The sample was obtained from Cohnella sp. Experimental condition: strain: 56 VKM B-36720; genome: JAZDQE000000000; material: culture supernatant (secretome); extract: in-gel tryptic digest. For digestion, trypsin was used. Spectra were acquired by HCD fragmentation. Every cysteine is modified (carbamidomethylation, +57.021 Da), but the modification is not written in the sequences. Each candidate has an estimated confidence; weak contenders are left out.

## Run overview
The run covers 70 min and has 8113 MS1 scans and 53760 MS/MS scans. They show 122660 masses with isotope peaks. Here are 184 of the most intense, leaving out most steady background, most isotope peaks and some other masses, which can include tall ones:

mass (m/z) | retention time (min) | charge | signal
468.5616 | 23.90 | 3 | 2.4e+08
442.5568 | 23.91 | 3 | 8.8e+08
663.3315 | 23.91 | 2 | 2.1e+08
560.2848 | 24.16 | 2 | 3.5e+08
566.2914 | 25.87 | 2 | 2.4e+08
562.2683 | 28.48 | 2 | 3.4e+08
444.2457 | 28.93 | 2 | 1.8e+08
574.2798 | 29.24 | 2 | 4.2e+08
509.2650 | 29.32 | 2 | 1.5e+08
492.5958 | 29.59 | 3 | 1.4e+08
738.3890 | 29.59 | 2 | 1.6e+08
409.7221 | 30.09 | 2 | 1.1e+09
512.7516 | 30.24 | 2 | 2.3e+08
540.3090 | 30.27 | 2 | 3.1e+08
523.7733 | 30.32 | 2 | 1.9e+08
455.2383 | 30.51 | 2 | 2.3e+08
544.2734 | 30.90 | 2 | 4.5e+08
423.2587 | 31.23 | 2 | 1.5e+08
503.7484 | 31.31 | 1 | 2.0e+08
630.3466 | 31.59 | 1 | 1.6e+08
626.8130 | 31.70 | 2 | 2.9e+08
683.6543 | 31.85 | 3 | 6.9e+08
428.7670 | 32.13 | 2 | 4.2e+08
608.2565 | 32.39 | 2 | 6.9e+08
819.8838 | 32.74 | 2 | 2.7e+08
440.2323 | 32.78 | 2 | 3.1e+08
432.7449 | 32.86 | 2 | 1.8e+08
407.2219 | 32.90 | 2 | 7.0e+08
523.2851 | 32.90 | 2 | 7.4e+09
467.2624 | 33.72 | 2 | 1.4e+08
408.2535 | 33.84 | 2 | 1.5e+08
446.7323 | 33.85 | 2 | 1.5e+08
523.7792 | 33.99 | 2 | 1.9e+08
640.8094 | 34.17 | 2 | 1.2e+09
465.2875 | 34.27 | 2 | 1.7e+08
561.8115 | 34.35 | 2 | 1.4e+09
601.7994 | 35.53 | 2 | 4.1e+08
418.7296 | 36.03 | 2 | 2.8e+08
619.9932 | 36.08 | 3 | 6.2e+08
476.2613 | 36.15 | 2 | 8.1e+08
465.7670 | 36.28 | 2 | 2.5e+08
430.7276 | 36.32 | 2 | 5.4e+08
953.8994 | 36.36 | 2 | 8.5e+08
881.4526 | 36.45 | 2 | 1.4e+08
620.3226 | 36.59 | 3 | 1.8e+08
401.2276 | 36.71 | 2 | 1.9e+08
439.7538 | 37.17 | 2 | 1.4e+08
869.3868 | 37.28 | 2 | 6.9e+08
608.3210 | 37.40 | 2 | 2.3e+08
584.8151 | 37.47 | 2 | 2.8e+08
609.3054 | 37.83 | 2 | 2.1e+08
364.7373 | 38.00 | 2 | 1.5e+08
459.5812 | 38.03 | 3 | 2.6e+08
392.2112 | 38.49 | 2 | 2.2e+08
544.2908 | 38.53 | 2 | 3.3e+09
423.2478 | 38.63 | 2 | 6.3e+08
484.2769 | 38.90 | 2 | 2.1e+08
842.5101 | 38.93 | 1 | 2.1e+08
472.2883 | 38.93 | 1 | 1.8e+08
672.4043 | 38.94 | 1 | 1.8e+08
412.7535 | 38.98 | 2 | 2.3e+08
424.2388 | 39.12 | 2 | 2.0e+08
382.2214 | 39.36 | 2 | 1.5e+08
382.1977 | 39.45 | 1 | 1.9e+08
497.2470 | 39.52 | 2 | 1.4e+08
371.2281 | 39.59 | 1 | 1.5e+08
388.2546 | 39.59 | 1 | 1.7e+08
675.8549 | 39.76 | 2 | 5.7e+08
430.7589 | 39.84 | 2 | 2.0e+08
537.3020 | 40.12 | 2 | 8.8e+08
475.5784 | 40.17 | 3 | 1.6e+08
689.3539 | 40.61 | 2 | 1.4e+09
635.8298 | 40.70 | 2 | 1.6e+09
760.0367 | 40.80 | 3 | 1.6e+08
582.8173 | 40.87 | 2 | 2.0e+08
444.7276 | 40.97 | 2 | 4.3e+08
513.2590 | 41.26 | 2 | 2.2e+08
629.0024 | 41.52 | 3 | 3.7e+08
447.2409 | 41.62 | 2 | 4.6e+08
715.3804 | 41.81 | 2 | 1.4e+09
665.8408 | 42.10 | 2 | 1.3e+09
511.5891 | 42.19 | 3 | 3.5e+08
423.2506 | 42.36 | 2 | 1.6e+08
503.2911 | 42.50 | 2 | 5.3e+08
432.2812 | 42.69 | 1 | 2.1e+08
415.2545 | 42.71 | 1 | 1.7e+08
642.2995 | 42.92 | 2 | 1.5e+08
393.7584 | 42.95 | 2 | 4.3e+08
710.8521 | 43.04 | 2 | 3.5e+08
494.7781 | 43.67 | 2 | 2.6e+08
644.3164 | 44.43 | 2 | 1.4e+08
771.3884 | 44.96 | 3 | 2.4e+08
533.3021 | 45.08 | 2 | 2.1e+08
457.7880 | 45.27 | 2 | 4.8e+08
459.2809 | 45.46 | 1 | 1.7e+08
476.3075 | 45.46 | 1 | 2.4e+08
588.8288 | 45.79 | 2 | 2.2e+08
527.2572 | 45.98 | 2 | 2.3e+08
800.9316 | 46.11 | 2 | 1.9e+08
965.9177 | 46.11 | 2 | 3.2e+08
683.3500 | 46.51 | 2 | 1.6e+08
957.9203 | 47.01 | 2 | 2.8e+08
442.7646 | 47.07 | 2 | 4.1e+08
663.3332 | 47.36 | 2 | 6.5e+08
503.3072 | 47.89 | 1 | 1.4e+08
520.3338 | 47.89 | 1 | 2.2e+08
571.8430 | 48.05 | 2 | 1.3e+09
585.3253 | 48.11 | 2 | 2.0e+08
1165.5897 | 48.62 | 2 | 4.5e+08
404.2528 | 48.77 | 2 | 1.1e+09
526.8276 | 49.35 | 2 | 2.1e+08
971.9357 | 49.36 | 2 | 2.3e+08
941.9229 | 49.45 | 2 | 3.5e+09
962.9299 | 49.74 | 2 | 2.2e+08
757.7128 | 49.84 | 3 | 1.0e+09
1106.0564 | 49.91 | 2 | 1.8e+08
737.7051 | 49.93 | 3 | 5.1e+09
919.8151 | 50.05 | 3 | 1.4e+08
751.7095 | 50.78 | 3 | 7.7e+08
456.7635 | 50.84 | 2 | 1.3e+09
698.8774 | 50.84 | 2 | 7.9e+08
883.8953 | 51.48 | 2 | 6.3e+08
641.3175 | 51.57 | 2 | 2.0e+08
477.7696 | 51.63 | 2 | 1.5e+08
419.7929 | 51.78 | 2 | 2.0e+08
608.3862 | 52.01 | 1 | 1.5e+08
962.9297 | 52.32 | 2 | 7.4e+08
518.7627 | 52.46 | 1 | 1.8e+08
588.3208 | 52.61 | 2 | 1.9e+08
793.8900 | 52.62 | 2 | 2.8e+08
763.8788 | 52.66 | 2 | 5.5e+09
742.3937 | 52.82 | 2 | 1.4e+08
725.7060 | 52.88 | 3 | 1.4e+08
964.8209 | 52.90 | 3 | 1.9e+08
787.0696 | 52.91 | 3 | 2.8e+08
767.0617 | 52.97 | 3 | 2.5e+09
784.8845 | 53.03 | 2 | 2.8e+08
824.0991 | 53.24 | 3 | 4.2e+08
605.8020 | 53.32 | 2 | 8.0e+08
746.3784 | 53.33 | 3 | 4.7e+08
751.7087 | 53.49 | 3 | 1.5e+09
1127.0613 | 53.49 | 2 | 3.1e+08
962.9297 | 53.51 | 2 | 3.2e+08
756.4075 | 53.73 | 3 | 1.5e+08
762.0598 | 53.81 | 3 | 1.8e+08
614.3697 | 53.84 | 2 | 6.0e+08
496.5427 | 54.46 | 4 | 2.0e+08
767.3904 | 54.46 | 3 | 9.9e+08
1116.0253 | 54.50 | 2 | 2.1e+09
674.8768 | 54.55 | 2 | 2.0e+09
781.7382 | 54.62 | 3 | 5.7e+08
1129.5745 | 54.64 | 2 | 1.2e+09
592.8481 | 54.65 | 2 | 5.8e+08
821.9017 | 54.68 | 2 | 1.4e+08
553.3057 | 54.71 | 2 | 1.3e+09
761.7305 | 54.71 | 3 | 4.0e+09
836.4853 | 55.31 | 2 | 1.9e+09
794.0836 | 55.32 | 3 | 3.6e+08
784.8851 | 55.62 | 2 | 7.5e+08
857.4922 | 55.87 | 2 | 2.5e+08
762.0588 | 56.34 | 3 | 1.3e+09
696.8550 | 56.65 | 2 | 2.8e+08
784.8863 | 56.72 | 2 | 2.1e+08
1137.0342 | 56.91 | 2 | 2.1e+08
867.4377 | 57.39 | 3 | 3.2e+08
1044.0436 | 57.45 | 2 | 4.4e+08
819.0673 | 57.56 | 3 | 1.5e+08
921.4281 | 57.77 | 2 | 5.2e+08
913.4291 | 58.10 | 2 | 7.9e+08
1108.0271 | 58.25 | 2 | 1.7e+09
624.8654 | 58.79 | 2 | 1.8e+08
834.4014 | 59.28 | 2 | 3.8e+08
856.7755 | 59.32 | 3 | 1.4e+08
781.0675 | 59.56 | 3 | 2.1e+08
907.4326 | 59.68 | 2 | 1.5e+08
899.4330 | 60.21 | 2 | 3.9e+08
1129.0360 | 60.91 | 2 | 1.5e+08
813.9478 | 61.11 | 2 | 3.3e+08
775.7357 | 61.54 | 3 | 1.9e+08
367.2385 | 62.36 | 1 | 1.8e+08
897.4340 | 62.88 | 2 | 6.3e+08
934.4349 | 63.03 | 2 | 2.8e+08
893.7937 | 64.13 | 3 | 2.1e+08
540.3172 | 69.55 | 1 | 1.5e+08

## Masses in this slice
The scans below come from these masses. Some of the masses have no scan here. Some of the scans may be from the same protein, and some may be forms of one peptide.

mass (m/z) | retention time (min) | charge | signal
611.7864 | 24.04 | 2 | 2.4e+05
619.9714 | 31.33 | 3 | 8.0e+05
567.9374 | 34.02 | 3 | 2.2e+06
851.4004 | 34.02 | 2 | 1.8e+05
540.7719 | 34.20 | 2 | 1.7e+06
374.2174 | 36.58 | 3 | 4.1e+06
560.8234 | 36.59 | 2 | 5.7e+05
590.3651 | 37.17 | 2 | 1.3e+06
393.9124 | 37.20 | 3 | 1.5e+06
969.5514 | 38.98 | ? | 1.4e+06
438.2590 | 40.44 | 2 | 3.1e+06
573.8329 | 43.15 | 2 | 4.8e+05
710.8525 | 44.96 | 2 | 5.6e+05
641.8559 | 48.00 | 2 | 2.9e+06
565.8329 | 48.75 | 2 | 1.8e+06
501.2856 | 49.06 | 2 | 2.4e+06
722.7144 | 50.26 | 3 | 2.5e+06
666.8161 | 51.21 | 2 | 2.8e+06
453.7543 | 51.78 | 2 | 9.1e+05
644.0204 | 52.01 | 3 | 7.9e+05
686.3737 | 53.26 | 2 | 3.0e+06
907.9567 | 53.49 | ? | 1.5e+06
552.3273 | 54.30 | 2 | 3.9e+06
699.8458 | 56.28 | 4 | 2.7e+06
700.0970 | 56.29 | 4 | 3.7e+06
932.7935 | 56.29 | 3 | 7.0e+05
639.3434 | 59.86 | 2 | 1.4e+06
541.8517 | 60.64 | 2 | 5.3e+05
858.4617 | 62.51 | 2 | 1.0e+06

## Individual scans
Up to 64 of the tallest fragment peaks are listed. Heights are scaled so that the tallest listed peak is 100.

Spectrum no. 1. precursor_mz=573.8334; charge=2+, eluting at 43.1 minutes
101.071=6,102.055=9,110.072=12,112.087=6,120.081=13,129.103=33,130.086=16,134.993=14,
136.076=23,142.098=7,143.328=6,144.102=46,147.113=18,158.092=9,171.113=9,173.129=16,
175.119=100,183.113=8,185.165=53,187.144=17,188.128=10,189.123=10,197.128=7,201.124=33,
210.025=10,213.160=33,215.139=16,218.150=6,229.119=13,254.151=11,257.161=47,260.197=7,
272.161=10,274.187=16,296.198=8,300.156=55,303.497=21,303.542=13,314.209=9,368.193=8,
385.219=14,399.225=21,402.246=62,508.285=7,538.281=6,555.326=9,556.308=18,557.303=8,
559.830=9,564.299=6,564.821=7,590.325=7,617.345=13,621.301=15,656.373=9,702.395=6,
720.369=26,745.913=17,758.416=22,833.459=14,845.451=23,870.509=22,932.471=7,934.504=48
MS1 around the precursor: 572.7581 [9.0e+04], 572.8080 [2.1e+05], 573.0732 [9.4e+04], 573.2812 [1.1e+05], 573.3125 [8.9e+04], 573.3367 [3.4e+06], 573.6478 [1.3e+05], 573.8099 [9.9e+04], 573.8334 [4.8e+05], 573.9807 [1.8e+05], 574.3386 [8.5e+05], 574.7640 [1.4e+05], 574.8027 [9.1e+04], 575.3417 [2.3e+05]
Annotation: 175.119 (y1 +R), 621.301 (y5), 720.369 (y6 +V), 833.459 (y7 +L), 934.504 (y8 +T), 213.160 (b2 +IV), 314.209 (b3 +T), 158.092 (y1-17), 557.303 (y5-64), 656.373 (y6-64), 870.509 (y8-64), 508.285 (y9-18^2), 296.198 (b3-18), 185.165 (a2), 564.821 (parent-18^2), 300.156 (int. TPT), 112.087 (Imm-R-17)
Candidate: IVTLVM(ox)TPTR, high
From: DEAD/DEAH box helicase (KB449_08100, A0ABT6TF54, Cohnella hashimotonis)

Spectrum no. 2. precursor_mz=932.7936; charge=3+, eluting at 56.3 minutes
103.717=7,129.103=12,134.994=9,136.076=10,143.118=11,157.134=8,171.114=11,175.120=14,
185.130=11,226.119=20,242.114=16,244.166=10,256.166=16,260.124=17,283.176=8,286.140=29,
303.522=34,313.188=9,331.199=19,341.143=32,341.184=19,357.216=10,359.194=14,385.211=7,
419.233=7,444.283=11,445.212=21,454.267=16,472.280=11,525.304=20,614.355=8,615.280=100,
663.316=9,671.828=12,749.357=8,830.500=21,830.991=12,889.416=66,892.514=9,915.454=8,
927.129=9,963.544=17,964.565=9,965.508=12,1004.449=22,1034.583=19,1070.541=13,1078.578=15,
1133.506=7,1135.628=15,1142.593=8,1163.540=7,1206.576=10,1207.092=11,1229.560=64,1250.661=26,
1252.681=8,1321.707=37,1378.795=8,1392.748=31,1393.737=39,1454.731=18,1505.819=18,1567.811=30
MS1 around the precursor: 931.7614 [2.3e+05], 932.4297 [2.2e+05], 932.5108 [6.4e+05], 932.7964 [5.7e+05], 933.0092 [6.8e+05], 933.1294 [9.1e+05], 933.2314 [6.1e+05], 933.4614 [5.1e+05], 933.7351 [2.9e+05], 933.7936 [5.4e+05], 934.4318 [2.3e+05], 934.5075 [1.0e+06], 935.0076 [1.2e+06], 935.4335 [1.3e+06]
Annotation: 175.120 (y1 +R), 663.316 (y5), 889.416 (y7 +PE), 445.212 (y7^2), 1004.449 (y8 +D), 1229.560 (y10 +PQ), 615.280 (y10^2), 671.828 (y11^2 +L), 1206.576 (y21^2), 171.114 (b2 +GL), 286.140 (b3 +D), 385.211 (b4 +V), 965.508 (b10), 1078.578 (b11 +I), 1454.731 (b14 +NFD), 1567.811 (b15 +L), 1321.707 (b13-18), 143.118 (a2), 357.216 (a4), 927.129 (parent-17^3), 226.119 (int. PQ), 136.076 (Imm-Y)
Candidate: GLDVSGVTHVINFDLPQDPESYTHR, fairly high
From: DEAD/DEAH box helicase (KB449_08100, A0ABT6TF54, Cohnella hashimotonis)

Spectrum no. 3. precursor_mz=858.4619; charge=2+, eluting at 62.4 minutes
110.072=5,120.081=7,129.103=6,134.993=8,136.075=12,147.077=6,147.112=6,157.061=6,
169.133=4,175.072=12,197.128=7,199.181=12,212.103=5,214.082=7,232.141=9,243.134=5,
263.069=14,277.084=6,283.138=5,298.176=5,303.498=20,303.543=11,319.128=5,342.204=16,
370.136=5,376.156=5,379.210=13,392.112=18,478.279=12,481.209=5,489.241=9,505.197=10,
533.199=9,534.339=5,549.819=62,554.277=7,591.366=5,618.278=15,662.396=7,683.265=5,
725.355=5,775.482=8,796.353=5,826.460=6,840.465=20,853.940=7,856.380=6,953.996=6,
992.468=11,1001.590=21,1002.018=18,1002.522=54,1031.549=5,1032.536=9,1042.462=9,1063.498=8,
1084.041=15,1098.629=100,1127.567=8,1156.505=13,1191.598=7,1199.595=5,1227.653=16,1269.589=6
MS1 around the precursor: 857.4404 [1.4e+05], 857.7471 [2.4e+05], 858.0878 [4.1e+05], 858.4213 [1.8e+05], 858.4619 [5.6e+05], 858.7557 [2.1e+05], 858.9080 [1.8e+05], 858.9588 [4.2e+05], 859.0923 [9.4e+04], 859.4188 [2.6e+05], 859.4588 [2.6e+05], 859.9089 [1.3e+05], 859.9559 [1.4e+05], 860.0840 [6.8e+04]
Annotation: 232.141 (y2 +GR), 379.210 (y3 +F), 478.279 (y4 +V), 591.366 (y5 +I), 662.396 (y6 +A), 775.482 (y7 +L), 1001.590 (y9 +PE), 1098.629 (y10 +P), 549.819 (y10^2), 1227.653 (y11 +E), 342.204 (b3 +LLD), 489.241 (b4 +M(ox)), 618.278 (b5 +E), 199.181 (a2), 826.460 (parent-64^2), 243.134 (int. EL), 263.069 (int. DM(ox)), 277.084 (int. M(ox)E), 376.156 (int. LDM(ox)), 392.112 (int. DM(ox)E), 505.197 (int. LDM(ox)E), 120.081 (Imm-F)
Candidate: LLDM(ox)EPPELAIVFGR, fairly high
From: DEAD/DEAH box helicase (KB449_08100, A0ABT6TF54, Cohnella hashimotonis)

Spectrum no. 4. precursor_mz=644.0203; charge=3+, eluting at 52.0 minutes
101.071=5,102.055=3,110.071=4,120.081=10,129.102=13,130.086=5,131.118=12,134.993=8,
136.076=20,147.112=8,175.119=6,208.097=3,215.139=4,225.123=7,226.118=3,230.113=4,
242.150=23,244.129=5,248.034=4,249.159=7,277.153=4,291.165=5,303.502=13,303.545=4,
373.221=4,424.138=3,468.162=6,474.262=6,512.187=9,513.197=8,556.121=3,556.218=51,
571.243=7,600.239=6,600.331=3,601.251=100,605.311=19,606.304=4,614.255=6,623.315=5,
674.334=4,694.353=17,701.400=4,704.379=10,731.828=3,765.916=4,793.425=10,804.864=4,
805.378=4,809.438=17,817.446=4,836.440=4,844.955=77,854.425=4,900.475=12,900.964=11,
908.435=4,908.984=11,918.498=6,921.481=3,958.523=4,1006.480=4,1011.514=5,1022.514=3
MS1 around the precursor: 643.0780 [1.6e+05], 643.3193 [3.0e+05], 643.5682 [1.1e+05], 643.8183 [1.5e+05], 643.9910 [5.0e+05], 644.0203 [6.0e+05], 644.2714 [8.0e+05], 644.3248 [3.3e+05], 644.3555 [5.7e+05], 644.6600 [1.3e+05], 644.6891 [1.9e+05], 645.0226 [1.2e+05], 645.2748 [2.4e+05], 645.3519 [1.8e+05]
Annotation: 175.119 (y1 +R), 373.221 (y3 +PT), 474.262 (y4 +T), 605.311 (y5 +M), 704.379 (y6 +V), 817.446 (y7 +L), 918.498 (y8 +T), 701.400 (y12^2), 765.916 (y13^2 +E), 809.438 (y14^2 +S), 844.955 (y15^2 +A), 908.984 (y16^2 +Q), 242.150 (b2 +IQ), 836.440 (y15-17^2), 900.475 (y16-17^2), 225.123 (b2-17), 101.071 (Imm-Q), 102.055 (Imm-E)
Candidate: IQASEDRIVTLVMTPTR, high
From: DEAD/DEAH box helicase (KB449_08100, A0ABT6TF54, Cohnella hashimotonis)

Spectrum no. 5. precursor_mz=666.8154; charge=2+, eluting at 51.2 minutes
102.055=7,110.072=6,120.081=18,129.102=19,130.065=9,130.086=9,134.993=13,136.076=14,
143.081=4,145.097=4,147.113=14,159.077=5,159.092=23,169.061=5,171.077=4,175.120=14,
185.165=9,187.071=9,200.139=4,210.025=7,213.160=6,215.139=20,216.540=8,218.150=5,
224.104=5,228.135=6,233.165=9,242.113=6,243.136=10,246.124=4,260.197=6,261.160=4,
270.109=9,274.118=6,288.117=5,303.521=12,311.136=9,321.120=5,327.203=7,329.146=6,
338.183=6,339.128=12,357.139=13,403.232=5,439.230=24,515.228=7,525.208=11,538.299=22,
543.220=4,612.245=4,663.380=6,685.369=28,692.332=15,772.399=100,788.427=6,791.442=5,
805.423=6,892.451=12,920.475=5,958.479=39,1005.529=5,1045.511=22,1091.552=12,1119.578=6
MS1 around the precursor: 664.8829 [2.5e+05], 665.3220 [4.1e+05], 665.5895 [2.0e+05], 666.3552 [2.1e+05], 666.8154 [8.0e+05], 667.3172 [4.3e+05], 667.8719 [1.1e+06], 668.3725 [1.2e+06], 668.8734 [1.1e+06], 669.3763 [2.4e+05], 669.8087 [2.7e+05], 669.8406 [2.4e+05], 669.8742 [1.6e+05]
Annotation: 175.120 (y1 +R), 338.183 (y2 +Y), 439.230 (y3 +T), 538.299 (y4 +V), 685.369 (y5 +F), 772.399 (y6 +S), 958.479 (y7 +W), 1045.511 (y8 +S), 187.071 (b2 +EG), 288.117 (b3 +T), 169.061 (b2-18), 270.109 (b3-18), 357.139 (b4-18), 543.220 (b5-18), 102.055 (a1), 159.077 (a2), 246.124 (int. SW-28), 274.118 (int. SW), 120.081 (Imm-F), 136.076 (Imm-Y), 159.092 (Imm-W)
Candidate: EGTSWSFVTYR, high
From: DEAD/DEAH box helicase (KB449_08100, A0ABT6TF54, Cohnella hashimotonis)

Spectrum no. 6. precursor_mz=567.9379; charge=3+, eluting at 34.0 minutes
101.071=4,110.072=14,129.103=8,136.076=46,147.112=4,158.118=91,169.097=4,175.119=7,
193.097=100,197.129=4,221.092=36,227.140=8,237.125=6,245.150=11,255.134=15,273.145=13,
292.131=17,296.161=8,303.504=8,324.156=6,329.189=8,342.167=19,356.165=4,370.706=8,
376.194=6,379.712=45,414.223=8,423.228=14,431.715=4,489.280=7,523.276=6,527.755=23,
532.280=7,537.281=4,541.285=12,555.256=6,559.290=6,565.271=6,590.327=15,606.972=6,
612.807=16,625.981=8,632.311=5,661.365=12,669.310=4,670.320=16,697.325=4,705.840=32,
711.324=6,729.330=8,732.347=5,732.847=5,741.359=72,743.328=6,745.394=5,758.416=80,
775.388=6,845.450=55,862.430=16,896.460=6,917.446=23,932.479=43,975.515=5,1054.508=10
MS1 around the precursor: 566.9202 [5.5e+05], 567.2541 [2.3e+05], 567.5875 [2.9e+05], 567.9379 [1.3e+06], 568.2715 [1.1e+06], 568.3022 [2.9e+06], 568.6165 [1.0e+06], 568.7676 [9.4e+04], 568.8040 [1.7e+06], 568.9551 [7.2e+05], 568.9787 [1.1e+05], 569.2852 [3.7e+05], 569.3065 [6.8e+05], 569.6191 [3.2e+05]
Annotation: 175.119 (y1 +R), 273.145 (y4^2 +QNQ), 632.311 (y5 +S), 745.394 (y6 +L), 917.446 (y8 +GD), 1054.508 (y9 +H), 527.755 (y9^2), 612.807 (y11^2 +GL), 670.320 (y12^2 +D), 705.840 (y13^2 +A), 741.359 (y14^2 +A), 221.092 (b2 +GY), 292.131 (b3 +A), 697.325 (y13-17^2), 732.347 (y14-18^2), 732.847 (y14-17^2), 193.097 (a2), 101.071 (Imm-Q), 110.072 (Imm-H), 136.076 (Imm-Y)
Candidate: GYAADGLHGDLSQNQR, high
From: DEAD/DEAH box helicase (KB449_08100, A0ABT6TF54, Cohnella hashimotonis)

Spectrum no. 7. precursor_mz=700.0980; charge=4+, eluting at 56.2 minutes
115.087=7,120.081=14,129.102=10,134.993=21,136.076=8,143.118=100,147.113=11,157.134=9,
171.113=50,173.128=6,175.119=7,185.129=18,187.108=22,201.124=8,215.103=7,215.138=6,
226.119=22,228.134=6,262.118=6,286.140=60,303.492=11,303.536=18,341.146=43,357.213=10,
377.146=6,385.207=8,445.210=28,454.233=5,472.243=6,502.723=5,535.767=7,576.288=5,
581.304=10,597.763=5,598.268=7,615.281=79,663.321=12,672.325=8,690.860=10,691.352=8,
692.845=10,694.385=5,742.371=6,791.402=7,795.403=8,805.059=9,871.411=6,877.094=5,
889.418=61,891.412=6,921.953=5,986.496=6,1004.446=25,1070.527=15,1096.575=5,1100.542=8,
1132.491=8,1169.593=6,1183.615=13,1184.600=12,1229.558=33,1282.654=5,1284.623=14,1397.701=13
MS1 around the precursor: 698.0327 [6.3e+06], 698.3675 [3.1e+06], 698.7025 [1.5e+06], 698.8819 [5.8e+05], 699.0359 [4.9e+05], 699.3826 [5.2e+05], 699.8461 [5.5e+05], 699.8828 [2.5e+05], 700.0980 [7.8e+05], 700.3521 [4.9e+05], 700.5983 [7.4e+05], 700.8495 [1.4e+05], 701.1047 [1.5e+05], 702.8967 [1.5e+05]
Annotation: 175.119 (y1 +R), 576.288 (y4 +YTH), 663.321 (y5 +S), 889.418 (y7 +PE), 445.210 (y7^2), 1004.446 (y8 +D), 502.723 (y8^2), 1132.491 (y9 +Q), 1229.558 (y10 +P), 615.281 (y10^2), 171.113 (b2 +GL), 286.140 (b3 +D), 385.207 (b4 +V), 472.243 (b5 +S), 871.411 (y7-18), 454.233 (b5-18), 143.118 (a2), 357.213 (a4), 173.128 (int. VT-28), 187.108 (int. VS), 201.124 (int. VT), 215.103 (int. DV), 226.119 (int. PQ), 228.134 (int. IN), 262.118 (int. NF), 341.146 (int. PQD), 377.146 (int. NFD), 120.081 (Imm-F), 136.076 (Imm-Y)
Candidate: GLDVSGVTHVINFDLPQDPESYTHR isolated at M+1, fairly high
From: DEAD/DEAH box helicase (KB449_08100, A0ABT6TF54, Cohnella hashimotonis)

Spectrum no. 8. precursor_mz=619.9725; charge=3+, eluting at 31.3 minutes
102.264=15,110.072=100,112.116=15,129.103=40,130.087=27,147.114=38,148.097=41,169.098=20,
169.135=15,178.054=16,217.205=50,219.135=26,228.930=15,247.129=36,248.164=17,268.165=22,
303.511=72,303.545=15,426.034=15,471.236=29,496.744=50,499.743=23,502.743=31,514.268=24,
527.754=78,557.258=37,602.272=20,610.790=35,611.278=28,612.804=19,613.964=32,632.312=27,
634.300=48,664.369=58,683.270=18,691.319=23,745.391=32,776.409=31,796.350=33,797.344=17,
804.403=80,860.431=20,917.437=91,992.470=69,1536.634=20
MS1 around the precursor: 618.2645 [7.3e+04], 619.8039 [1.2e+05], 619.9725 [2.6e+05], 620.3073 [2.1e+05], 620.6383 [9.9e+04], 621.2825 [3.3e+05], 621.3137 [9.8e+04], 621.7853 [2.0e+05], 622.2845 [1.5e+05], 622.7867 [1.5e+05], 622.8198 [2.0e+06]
Against scan 6, the neutral mass is about 156.10 Da heavier. Recurring here: scan 6's y5, y6, y8, y9^2 and y11^2.
Annotation: 632.312 (y5), 745.391 (y6 +L), 860.431 (y7 +D), 917.437 (y8 +G), 527.754 (y9^2 +H), 612.804 (y11^2 +GL), 634.300 (b6), 691.319 (b7 +G), 804.403 (b8 +L), 471.236 (b9^2 +H), 499.743 (b10^2 +G), 557.258 (b11^2 +D), 776.409 (a8), 613.964 (parent-18^3), 110.072 (Imm-H)
Candidate: RGYAADGLHGDLSQNQR, fairly high
From: DEAD/DEAH box helicase (KB449_08100, A0ABT6TF54, Cohnella hashimotonis)

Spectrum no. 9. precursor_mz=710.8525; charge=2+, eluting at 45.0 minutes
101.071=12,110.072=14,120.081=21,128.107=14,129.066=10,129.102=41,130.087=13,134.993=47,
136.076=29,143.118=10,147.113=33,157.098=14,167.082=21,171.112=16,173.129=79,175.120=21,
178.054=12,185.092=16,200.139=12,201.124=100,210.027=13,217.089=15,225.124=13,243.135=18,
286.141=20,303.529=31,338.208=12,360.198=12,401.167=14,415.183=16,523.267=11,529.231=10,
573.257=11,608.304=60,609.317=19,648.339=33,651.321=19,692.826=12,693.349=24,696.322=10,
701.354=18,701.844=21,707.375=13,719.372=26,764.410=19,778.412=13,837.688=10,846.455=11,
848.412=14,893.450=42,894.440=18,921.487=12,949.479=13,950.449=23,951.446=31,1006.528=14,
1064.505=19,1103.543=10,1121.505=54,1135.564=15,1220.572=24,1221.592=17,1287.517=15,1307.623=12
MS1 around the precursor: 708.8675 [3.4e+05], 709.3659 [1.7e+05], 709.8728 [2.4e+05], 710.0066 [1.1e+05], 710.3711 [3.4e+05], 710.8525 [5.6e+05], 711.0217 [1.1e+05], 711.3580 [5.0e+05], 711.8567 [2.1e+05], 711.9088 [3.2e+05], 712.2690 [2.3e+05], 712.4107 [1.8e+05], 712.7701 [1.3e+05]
Annotation: 175.120 (y1 +R), 360.198 (y3 +GQ), 523.267 (y4 +Y), 651.321 (y5 +Q), 764.410 (y6 +I), 893.450 (y7 +E), 1006.528 (y8 +L), 1135.564 (y9 +E), 1307.623 (y11 +GD), 171.112 (b2 +IG), 286.141 (b3 +D), 415.183 (b4 +E), 143.118 (a2), 701.844 (parent-18^2), 101.071 (Imm-Q), 136.076 (Imm-Y)
Candidate: IGDELEIQYGQR, fairly high
From: RQC P-site tRNA stabilizing factor (rqcP, A0ABT6TS86, Cohnella hashimotonis)

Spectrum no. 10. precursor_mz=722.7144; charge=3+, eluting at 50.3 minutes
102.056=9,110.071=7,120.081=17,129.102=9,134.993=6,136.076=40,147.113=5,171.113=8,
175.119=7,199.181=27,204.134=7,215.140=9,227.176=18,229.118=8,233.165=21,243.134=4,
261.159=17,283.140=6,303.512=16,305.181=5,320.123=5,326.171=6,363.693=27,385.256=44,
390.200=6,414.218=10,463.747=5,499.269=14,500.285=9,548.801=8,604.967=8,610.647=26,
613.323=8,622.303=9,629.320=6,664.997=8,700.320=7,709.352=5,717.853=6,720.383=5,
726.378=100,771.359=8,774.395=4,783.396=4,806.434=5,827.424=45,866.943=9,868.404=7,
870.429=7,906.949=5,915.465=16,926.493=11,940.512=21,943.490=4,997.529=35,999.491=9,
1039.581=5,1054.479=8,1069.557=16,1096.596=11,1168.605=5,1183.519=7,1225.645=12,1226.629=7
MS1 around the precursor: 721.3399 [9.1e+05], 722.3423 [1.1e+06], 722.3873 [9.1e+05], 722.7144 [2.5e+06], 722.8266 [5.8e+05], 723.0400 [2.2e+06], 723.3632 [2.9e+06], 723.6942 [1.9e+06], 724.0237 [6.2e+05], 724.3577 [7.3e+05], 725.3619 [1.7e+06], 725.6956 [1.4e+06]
Annotation: 175.119 (y1 +R), 385.256 (y3 +PI), 500.285 (y4 +D), 629.320 (y5 +E), 726.378 (y6 +P), 363.693 (y6^2), 940.512 (y8 +LT), 1069.557 (y9 +E), 1168.605 (y10 +V), 227.176 (b2 +LL), 827.424 (b8), 414.218 (b8^2), 926.493 (b9 +V), 463.747 (b9^2), 997.529 (b10 +A), 499.269 (b10^2), 1096.596 (b11 +V), 548.801 (b11^2), 1225.645 (b12 +E), 613.323 (b12^2), 720.383 (b14^2 +LT), 709.352 (y6-17), 199.181 (a2), 171.113 (int. VA), 215.140 (int. LT), 229.118 (int. VE), 243.134 (int. EL), 326.171 (int. DPI), 102.056 (Imm-E)
Candidate: LLAGDKNDVAVELTPEDPIR isolated at M+1, fairly high
From: DEAD/DEAH box helicase (KB449_08100, A0ABT6TF54, Cohnella hashimotonis)

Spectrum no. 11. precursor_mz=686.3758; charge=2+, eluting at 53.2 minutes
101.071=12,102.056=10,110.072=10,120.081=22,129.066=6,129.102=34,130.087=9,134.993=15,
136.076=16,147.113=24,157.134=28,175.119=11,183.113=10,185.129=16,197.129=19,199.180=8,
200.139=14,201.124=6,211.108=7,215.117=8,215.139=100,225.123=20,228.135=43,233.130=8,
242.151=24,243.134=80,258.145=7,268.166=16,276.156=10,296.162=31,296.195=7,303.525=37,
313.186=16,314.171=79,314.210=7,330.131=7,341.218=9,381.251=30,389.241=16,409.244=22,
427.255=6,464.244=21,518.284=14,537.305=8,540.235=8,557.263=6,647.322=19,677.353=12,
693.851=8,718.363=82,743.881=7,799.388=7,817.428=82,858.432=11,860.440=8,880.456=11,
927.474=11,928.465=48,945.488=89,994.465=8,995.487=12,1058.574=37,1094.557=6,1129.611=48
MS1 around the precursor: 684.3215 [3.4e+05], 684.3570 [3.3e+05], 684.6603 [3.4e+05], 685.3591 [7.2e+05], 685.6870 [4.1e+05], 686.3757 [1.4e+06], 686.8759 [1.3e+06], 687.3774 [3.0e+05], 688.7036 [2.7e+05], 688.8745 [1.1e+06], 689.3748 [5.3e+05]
Annotation: 147.113 (y1 +K), 276.156 (y2 +E), 389.241 (y3 +I), 518.284 (y4 +E), 647.322 (y5 +E), 718.363 (y6 +A), 817.428 (y7 +V), 945.488 (y8 +Q), 1058.574 (y9 +I), 1129.611 (y10 +A), 243.134 (b2 +EL), 314.171 (b3 +A), 427.255 (b4 +I), 129.102 (y1-18), 130.087 (y1-17), 258.145 (y2-18), 927.474 (y8-18), 928.465 (y8-17), 464.244 (y8-18^2), 225.123 (b2-18), 296.162 (b3-18), 409.244 (b4-18), 537.305 (b5-18), 102.056 (a1), 215.139 (a2), 157.134 (int. LA-28), 185.129 (int. LA), 200.139 (int. QV-28), 228.135 (int. QV), 242.151 (int. IQ), 313.186 (int. AIQ), 330.131 (int. AEE), 341.218 (int. IQV), 101.071 (Imm-Q)
Candidate: ELAIQVAEEIEK, high
From: DEAD/DEAH box helicase (KB449_08100, A0ABT6TF54, Cohnella hashimotonis)

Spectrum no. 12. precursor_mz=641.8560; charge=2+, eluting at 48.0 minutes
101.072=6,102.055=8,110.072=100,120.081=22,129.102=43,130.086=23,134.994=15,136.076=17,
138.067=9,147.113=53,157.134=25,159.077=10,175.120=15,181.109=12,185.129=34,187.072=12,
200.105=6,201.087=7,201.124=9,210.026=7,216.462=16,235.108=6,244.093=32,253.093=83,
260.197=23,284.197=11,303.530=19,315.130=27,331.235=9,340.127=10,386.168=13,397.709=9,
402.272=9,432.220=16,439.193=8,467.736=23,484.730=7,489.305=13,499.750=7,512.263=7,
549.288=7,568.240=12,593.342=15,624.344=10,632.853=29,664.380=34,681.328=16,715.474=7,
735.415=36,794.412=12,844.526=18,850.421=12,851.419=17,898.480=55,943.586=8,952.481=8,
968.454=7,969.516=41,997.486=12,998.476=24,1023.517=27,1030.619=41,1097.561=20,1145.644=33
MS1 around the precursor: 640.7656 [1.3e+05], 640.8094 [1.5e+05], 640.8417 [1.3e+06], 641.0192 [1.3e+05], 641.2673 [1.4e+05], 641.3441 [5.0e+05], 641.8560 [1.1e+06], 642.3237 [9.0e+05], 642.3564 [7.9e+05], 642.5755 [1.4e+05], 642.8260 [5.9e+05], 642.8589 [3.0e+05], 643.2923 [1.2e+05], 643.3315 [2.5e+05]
Annotation: 147.113 (y1 +K), 260.197 (y2 +I), 331.235 (y3 +A), 402.272 (y4 +A), 489.305 (y5 +S), 715.474 (y7 +LL), 844.526 (y8 +E), 943.586 (y9 +V), 1030.619 (y10 +S), 1145.644 (y11 +D), 253.093 (b2 +HD), 340.127 (b3 +S), 439.193 (b4 +V), 568.240 (b5 +E), 681.328 (b6 +L), 794.412 (b7 +L), 397.709 (b7^2), 952.481 (b9 +SA), 1023.517 (b10 +A), 512.263 (b10^2), 129.102 (y1-18), 130.086 (y1-17), 432.220 (b8-18^2), 467.736 (b9-18^2), 632.853 (parent-18^2), 157.134 (int. AI-28), 159.077 (int. SA), 185.129 (int. AI), 201.124 (int. LS), 102.055 (Imm-E), 110.072 (Imm-H)
Candidate: HDSVELLSAAIK, high
From: DEAD/DEAH box helicase (KB449_08100, A0ABT6TF54, Cohnella hashimotonis)

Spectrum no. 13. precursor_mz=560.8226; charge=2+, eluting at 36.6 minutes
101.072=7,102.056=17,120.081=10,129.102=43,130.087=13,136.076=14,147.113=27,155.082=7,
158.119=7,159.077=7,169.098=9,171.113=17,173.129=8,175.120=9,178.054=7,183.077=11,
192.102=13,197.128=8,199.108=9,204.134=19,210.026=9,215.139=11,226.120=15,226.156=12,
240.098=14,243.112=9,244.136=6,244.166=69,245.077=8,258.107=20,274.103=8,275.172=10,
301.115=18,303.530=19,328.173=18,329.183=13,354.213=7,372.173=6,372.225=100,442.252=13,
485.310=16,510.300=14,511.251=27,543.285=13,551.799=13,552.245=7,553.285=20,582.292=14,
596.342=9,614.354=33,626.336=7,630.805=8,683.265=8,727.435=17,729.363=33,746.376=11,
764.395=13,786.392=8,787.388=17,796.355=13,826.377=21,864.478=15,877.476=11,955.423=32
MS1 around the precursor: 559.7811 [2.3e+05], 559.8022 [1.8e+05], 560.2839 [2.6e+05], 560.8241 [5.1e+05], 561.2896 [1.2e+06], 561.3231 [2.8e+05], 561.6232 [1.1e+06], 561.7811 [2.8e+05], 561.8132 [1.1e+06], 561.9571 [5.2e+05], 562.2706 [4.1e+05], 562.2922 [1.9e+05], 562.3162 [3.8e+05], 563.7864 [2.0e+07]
Annotation: 147.113 (y1 +K), 244.166 (y2 +P), 510.300 (y9^2), 199.108 (b2 +TP), 764.395 (b7), 877.476 (b8 +I), 129.102 (y1-18), 130.087 (y1-17), 226.156 (y2-18), 171.113 (a2), 102.056 (Imm-E)
Candidate: TPEHISVIPK, high
From: DEAD/DEAH box helicase (KB449_08100, A0ABT6TF54, Cohnella hashimotonis)

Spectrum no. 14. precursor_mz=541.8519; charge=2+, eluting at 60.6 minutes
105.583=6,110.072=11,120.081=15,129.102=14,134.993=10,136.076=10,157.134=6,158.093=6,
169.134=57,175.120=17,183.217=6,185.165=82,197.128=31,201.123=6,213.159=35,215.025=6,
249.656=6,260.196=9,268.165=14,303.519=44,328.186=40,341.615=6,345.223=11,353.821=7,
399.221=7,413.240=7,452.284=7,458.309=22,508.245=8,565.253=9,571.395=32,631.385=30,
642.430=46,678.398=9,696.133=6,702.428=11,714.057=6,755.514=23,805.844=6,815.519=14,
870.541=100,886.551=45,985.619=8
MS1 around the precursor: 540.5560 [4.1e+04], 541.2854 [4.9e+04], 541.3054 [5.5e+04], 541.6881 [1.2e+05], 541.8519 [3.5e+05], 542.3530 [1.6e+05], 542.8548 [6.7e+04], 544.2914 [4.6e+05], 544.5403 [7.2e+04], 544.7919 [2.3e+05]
Annotation: 175.120 (y1 +R), 345.223 (y3 +VA), 458.309 (y4 +L), 571.395 (y5 +I), 642.430 (y6 +A), 755.514 (y7 +L), 870.541 (y8 +D), 213.159 (b2 +VL), 328.186 (b3 +D), 158.093 (y1-17), 185.165 (a2), 413.240 (int. LDLA)
Candidate: VLDLAILVAR, high
From: DUF6530 family protein (KB449_17880, A0ABT6TJ28, Cohnella hashimotonis)

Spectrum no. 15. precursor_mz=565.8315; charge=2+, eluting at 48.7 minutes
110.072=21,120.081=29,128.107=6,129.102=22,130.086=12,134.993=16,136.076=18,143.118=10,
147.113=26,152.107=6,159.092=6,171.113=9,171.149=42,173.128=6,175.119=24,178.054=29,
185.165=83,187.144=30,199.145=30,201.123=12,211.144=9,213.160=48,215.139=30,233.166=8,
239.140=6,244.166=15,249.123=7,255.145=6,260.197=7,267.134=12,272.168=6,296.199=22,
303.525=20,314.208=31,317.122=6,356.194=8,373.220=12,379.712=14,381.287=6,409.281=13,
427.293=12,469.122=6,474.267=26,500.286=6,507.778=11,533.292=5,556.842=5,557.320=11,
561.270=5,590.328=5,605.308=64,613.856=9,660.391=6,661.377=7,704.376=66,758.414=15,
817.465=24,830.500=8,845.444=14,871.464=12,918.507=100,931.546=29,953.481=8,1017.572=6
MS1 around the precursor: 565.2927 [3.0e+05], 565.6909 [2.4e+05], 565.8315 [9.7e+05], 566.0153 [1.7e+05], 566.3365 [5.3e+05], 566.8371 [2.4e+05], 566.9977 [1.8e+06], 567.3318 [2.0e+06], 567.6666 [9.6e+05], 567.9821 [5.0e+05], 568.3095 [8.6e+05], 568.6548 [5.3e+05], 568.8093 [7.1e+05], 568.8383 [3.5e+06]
Relative to scan 1, the neutral mass is about 16.00 Da lighter. Recurring here: that scan's b2, b3 and y1. Shifted by that mass: scan 1's y5 to 605.308, y6 to 704.376, y7 to 817.465, y8 to 918.507.
Annotation: 175.119 (y1 +R), 373.220 (y3 +PT), 474.267 (y4 +T), 605.308 (y5 +M), 704.376 (y6 +V), 817.465 (y7 +L), 918.507 (y8 +T), 1017.572 (y9 +V), 213.160 (b2 +IV), 314.208 (b3 +T), 427.293 (b4 +L), 356.194 (y3-17), 500.286 (y9-18^2), 296.199 (b3-18), 409.281 (b4-18), 185.165 (a2), 557.320 (parent-17^2), 173.128 (int. VT-28), 187.144 (int. TL-28), 201.123 (int. VT), 215.139 (int. TL)
Candidate: IVTLVMTPTR, fairly high
From: DEAD/DEAH box helicase (KB449_08100, A0ABT6TF54, Cohnella hashimotonis)

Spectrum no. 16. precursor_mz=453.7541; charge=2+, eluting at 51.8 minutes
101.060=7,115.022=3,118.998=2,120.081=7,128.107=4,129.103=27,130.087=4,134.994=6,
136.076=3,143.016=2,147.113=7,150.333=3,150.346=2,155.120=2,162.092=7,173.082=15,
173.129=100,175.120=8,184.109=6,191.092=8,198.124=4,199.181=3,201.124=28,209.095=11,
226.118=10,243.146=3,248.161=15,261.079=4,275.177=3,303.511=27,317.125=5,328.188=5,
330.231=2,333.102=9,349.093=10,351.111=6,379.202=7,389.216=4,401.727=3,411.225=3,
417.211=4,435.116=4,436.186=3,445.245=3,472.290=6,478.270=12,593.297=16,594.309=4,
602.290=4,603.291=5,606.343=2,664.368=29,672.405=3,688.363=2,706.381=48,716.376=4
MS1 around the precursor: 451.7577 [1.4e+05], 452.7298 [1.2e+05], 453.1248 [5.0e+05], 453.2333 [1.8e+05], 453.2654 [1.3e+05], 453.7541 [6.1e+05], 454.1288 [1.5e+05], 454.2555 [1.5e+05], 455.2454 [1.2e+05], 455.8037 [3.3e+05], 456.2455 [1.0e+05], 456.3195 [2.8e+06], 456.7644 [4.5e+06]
Annotation: 147.113 (y1 +K), 248.161 (y2 +T), 379.202 (y3 +M), 478.270 (y4 +V), 593.297 (y5 +D), 706.381 (y6 +L), 201.124 (b2 +SL), 129.103 (y1-18), 130.087 (y1-17), 401.727 (y7-17^2), 411.225 (b4-18), 173.129 (a2), 328.188 (int. LDV)
Candidate: SLLDVMTK, high
From: DUF1573 domain-containing protein (KB449_00095, A0ABT6T943, Cohnella hashimotonis)

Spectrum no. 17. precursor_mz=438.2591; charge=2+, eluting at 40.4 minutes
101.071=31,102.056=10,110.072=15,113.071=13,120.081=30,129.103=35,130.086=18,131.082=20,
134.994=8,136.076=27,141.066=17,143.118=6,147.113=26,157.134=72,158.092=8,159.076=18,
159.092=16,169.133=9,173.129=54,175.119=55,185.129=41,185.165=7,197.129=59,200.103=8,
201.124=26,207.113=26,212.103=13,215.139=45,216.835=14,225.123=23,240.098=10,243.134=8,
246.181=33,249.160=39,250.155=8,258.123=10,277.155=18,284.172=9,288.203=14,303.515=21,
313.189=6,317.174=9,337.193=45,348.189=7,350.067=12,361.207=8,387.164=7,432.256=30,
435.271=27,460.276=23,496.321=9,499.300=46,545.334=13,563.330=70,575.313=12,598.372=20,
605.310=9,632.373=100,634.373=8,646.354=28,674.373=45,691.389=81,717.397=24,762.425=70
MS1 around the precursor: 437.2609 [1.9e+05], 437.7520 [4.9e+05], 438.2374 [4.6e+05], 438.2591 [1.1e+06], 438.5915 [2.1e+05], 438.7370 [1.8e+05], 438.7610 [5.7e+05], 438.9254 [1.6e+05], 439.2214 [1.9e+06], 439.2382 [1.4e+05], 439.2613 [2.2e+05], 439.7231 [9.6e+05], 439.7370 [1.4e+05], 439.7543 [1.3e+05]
Annotation: 175.119 (y1 +R), 288.203 (y2 +L), 435.271 (y3 +F), 563.330 (y4 +Q), 691.389 (y5 +Q), 762.425 (y6 +A), 185.129 (b2 +LA), 313.189 (b3 +Q), 158.092 (y1-17), 157.134 (a2), 101.071 (Imm-Q), 120.081 (Imm-F)
Candidate: LAQQFLR, high
From: DEAD/DEAH box helicase (KB449_08100, A0ABT6TF54, Cohnella hashimotonis)

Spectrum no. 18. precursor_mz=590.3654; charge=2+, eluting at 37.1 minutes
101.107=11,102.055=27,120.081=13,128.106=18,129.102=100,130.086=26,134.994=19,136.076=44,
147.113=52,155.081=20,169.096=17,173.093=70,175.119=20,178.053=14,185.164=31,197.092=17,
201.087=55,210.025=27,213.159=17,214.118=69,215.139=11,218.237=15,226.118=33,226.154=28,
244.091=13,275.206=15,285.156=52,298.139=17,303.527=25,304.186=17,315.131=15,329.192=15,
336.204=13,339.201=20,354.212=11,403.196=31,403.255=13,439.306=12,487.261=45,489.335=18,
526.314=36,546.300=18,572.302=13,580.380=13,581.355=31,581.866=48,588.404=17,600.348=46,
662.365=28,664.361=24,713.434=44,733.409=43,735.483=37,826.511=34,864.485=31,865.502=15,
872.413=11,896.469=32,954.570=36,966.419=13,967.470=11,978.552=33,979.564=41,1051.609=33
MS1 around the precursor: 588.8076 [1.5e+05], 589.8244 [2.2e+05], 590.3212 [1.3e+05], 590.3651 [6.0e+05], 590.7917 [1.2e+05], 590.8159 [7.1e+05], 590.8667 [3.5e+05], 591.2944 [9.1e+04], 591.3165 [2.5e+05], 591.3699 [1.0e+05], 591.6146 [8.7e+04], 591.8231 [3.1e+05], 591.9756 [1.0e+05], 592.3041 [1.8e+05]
Annotation: 175.119 (y1 +R), 329.192 (y3 +PG), 487.261 (y5 +GT), 600.348 (y6 +I), 713.434 (y7 +I), 826.511 (y8 +I), 954.570 (y9 +Q), 526.314 (y10^2 +P), 226.154 (b2 +KP), 354.212 (b3 +Q), 580.380 (b5 +II), 336.204 (b3-18), 101.107 (a1), 581.355 (parent-18^2), 339.201 (int. PQI)
Candidate: KPQIIIGTPGR, high
From: DEAD/DEAH box helicase (KB449_08100, A0ABT6TF54, Cohnella hashimotonis)

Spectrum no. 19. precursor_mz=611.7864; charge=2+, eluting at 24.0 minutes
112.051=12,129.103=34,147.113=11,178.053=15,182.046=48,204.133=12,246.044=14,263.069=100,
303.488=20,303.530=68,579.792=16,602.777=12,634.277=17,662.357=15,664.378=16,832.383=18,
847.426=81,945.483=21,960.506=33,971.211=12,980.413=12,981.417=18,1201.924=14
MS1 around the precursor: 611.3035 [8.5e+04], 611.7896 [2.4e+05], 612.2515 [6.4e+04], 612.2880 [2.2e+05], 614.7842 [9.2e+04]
Annotation: 147.113 (y1 +K), 204.133 (y2 +G), 662.357 (y7), 847.426 (y9 +GQ), 960.506 (y10 +I), 263.069 (b2 +DM(ox)), 129.103 (y1-18), 579.792 (parent-64^2), 602.777 (parent-18^2)
Candidate: DM(ox)IGQAQTGTGK, fairly high
From: DEAD/DEAH box helicase (KB449_08100, A0ABT6TF54, Cohnella hashimotonis)

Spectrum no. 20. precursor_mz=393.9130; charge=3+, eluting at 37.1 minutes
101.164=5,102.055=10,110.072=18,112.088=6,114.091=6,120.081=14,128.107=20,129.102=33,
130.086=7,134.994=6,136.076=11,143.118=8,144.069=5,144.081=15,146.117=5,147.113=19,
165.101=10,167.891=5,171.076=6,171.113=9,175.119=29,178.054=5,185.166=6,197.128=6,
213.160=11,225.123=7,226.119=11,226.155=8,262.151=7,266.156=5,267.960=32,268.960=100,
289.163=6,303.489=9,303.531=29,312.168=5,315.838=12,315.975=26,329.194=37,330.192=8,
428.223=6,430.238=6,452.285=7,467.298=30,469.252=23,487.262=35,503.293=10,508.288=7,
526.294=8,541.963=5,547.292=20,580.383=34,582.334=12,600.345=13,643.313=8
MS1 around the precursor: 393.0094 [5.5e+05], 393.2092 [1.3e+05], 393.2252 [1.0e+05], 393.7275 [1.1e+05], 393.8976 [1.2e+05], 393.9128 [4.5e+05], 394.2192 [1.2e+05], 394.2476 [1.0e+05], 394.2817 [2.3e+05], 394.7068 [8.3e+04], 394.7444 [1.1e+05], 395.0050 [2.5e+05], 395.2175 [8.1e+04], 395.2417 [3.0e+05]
The same neutral mass as scan 18, in a different charge state and at about the same time. Recurring here: that scan's b2, b5, y1, y3, y5 and y6.
Annotation: 175.119 (y1 +R), 329.194 (y3 +PG), 165.101 (y3^2), 430.238 (y4 +T), 487.262 (y5 +G), 600.345 (y6 +I), 226.155 (b2 +KP), 467.298 (b4 +QI), 580.383 (b5 +I), 312.168 (y3-17), 469.252 (y5-18), 582.334 (y6-18), 452.285 (int. PQII), 112.088 (Imm-R-17)
Candidate: KPQIIIGTPGR, high
From: DEAD/DEAH box helicase (KB449_08100, A0ABT6TF54, Cohnella hashimotonis)

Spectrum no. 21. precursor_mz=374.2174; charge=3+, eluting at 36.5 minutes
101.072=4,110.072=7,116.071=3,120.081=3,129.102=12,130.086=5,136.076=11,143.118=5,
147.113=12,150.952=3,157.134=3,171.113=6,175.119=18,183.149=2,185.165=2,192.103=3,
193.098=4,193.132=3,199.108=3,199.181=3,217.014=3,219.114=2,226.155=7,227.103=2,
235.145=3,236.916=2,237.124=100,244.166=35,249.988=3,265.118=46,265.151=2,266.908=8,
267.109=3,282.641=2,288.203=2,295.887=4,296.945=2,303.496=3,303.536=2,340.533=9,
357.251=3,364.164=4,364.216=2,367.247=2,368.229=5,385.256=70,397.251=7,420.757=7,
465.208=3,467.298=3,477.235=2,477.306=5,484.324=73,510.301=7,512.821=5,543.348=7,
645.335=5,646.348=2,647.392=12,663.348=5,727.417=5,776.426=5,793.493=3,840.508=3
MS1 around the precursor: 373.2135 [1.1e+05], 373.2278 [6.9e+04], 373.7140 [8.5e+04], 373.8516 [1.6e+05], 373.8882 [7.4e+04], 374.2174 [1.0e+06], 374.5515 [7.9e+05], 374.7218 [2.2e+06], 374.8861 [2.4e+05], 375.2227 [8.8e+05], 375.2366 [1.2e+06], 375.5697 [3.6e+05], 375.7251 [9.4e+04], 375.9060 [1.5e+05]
Same neutral mass as scan 13, in a different charge state and at about the same time. Shared peaks include scan 13's b2, y1, y2 and y9^2.
Annotation: 147.113 (y1 +K), 244.166 (y2 +P), 357.251 (y3 +I), 543.348 (y5 +SV), 793.493 (y7 +HI), 397.251 (y7^2), 510.301 (y9^2 +PE), 340.533 (y9^3), 199.108 (b2 +TP), 465.208 (b4 +EH), 129.102 (y1-18), 130.086 (y1-17), 226.155 (y2-18), 171.113 (a2), 110.072 (Imm-H)
Candidate: TPEHISVIPK, high
From: DEAD/DEAH box helicase (KB449_08100, A0ABT6TF54, Cohnella hashimotonis)

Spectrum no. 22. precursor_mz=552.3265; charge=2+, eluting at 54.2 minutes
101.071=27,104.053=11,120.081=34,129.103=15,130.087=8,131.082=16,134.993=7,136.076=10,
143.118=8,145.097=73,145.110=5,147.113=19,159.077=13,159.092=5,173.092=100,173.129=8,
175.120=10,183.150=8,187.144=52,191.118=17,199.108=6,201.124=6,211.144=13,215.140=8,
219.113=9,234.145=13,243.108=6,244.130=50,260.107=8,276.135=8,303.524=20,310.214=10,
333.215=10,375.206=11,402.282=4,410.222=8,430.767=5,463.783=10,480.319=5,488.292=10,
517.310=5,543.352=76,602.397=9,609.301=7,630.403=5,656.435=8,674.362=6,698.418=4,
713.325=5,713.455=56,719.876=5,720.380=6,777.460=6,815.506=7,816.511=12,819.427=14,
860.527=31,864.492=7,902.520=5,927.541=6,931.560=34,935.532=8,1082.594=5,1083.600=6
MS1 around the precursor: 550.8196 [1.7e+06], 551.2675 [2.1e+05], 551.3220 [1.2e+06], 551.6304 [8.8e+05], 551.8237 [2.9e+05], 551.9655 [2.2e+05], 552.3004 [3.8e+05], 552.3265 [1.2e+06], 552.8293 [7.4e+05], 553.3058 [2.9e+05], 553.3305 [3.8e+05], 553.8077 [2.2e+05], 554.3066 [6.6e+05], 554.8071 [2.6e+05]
Annotation: 147.113 (y1 +K), 234.145 (y2 +S), 333.215 (y3 +V), 543.352 (y5 +PL), 656.435 (y6 +I), 713.455 (y7 +G), 860.527 (y8 +F), 430.767 (y8^2), 931.560 (y9 +A), 173.092 (b2 +TA), 244.130 (b3 +A), 129.103 (y1-18), 130.087 (y1-17), 145.097 (a2), 183.150 (int. IP-28), 191.118 (int. AF-28), 211.144 (int. IP), 219.113 (int. AF), 276.135 (int. AFG), 310.214 (int. PLV), 120.081 (Imm-F)
Candidate: TAAFGIPLVSK, high
From: DEAD/DEAH box helicase (KB449_08100, A0ABT6TF54, Cohnella hashimotonis)

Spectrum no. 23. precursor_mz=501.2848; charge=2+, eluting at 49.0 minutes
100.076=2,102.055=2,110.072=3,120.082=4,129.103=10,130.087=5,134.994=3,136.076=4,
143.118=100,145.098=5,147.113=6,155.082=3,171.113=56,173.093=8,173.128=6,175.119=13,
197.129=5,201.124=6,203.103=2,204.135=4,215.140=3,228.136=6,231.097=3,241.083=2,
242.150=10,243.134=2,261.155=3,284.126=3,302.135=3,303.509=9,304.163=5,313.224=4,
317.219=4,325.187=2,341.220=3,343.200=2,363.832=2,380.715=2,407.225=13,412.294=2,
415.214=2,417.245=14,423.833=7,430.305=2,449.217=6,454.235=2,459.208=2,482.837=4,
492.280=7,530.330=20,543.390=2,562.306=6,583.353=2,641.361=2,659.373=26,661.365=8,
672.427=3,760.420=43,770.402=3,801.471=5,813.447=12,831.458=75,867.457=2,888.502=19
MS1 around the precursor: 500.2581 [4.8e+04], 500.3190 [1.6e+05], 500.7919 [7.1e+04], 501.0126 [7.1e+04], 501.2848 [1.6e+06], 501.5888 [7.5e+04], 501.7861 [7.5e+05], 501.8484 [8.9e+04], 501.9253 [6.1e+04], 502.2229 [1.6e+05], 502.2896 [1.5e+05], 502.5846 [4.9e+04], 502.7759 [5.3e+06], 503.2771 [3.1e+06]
Annotation: 175.119 (y1 +R), 304.163 (y2 +E), 417.245 (y3 +L), 530.330 (y4 +L), 659.373 (y5 +E), 760.420 (y6 +T), 380.715 (y6^2), 831.458 (y7 +A), 171.113 (b2 +GI), 242.150 (b3 +A), 343.200 (b4 +T), 641.361 (y5-18), 813.447 (y7-18), 407.225 (y7-18^2), 325.187 (b4-18), 454.235 (b5-18), 143.118 (a2), 492.280 (parent-18^2), 145.098 (int. AT-28), 155.082 (int. AT-18), 173.093 (int. AT), 203.103 (int. TE-28), 215.140 (int. EL-28), 231.097 (int. TE), 243.134 (int. EL), 284.126 (int. ATE-18), 302.135 (int. ATE), 102.055 (Imm-E)
Candidate: GIATELLER, high
From: DEAD/DEAH box helicase (KB449_08100, A0ABT6TF54, Cohnella hashimotonis)
Another precursor seems to contribute: LSEELLLGK, charge 2, m/z 501.30; its peaks: 147.113 (y1), 201.124 (b2), 204.135 (y2), 317.219 (y3), 430.305 (y4), 459.208 (b4), 543.390 (y5), 672.427 (y6), 801.471 (y7), 888.502 (y8)

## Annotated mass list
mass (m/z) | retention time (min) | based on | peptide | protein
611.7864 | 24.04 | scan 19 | DM(ox)IGQAQTGTGK | DEAD/DEAH box helicase (A0ABT6TF54)
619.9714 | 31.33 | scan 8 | RGYAADGLHGDLSQNQR | DEAD/DEAH box helicase (A0ABT6TF54)
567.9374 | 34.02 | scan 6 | GYAADGLHGDLSQNQR | DEAD/DEAH box helicase (A0ABT6TF54)
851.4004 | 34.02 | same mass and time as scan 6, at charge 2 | GYAADGLHGDLSQNQR | DEAD/DEAH box helicase (A0ABT6TF54)
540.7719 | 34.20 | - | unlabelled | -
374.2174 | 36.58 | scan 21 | TPEHISVIPK | DEAD/DEAH box helicase (A0ABT6TF54)
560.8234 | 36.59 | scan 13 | TPEHISVIPK | DEAD/DEAH box helicase (A0ABT6TF54)
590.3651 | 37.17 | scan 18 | KPQIIIGTPGR | DEAD/DEAH box helicase (A0ABT6TF54)
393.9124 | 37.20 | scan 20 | KPQIIIGTPGR | DEAD/DEAH box helicase (A0ABT6TF54)
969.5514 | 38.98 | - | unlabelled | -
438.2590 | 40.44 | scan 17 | LAQQFLR | DEAD/DEAH box helicase (A0ABT6TF54)
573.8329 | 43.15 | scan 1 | IVTLVM(ox)TPTR | DEAD/DEAH box helicase (A0ABT6TF54)
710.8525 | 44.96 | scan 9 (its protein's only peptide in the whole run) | IGDELEIQYGQR | rqcP (rests on one peptide)
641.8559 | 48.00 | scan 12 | HDSVELLSAAIK | DEAD/DEAH box helicase (A0ABT6TF54)
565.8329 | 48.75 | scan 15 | IVTLVMTPTR | DEAD/DEAH box helicase (A0ABT6TF54)
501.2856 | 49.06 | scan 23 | GIATELLER | DEAD/DEAH box helicase (A0ABT6TF54)
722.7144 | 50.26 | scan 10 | LLAGDKNDVAVELTPEDPIR isolated at M+1 | DEAD/DEAH box helicase (A0ABT6TF54)
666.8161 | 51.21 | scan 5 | EGTSWSFVTYR | DEAD/DEAH box helicase (A0ABT6TF54)
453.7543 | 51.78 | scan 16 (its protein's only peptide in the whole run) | SLLDVMTK | DUF1573 domain-containing protein (A0ABT6T943) (rests on one peptide)
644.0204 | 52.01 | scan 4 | IQASEDRIVTLVMTPTR | DEAD/DEAH box helicase (A0ABT6TF54)
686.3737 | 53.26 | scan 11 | ELAIQVAEEIEK | DEAD/DEAH box helicase (A0ABT6TF54)
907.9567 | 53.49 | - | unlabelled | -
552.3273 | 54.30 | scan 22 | TAAFGIPLVSK | DEAD/DEAH box helicase (A0ABT6TF54)
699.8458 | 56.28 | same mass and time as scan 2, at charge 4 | GLDVSGVTHVINFDLPQDPESYTHR | DEAD/DEAH box helicase (A0ABT6TF54)
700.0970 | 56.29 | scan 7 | GLDVSGVTHVINFDLPQDPESYTHR isolated at M+1 | DEAD/DEAH box helicase (A0ABT6TF54)
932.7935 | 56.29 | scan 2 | GLDVSGVTHVINFDLPQDPESYTHR | DEAD/DEAH box helicase (A0ABT6TF54)
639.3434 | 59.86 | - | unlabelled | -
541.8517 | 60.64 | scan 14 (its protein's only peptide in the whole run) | VLDLAILVAR | DUF6530 family protein (A0ABT6TJ28) (rests on one peptide)
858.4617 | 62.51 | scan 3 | LLDM(ox)EPPELAIVFGR | DEAD/DEAH box helicase (A0ABT6TF54)

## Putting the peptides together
- Scans 1, 2, 3, 4, 5, 6, 7, 8, 10, 11, 12, 13, 15, 17, 18, 19, 20, 21, 22 and 23: 16 peptides of DEAD/DEAH box helicase (KB449_08100, A0ABT6TF54, Cohnella hashimotonis). These scans cover residues 41-92, 120-130, 192-208, 235-249, 264-280, 304-328, 338-348 and 403-443 of its 551 residues.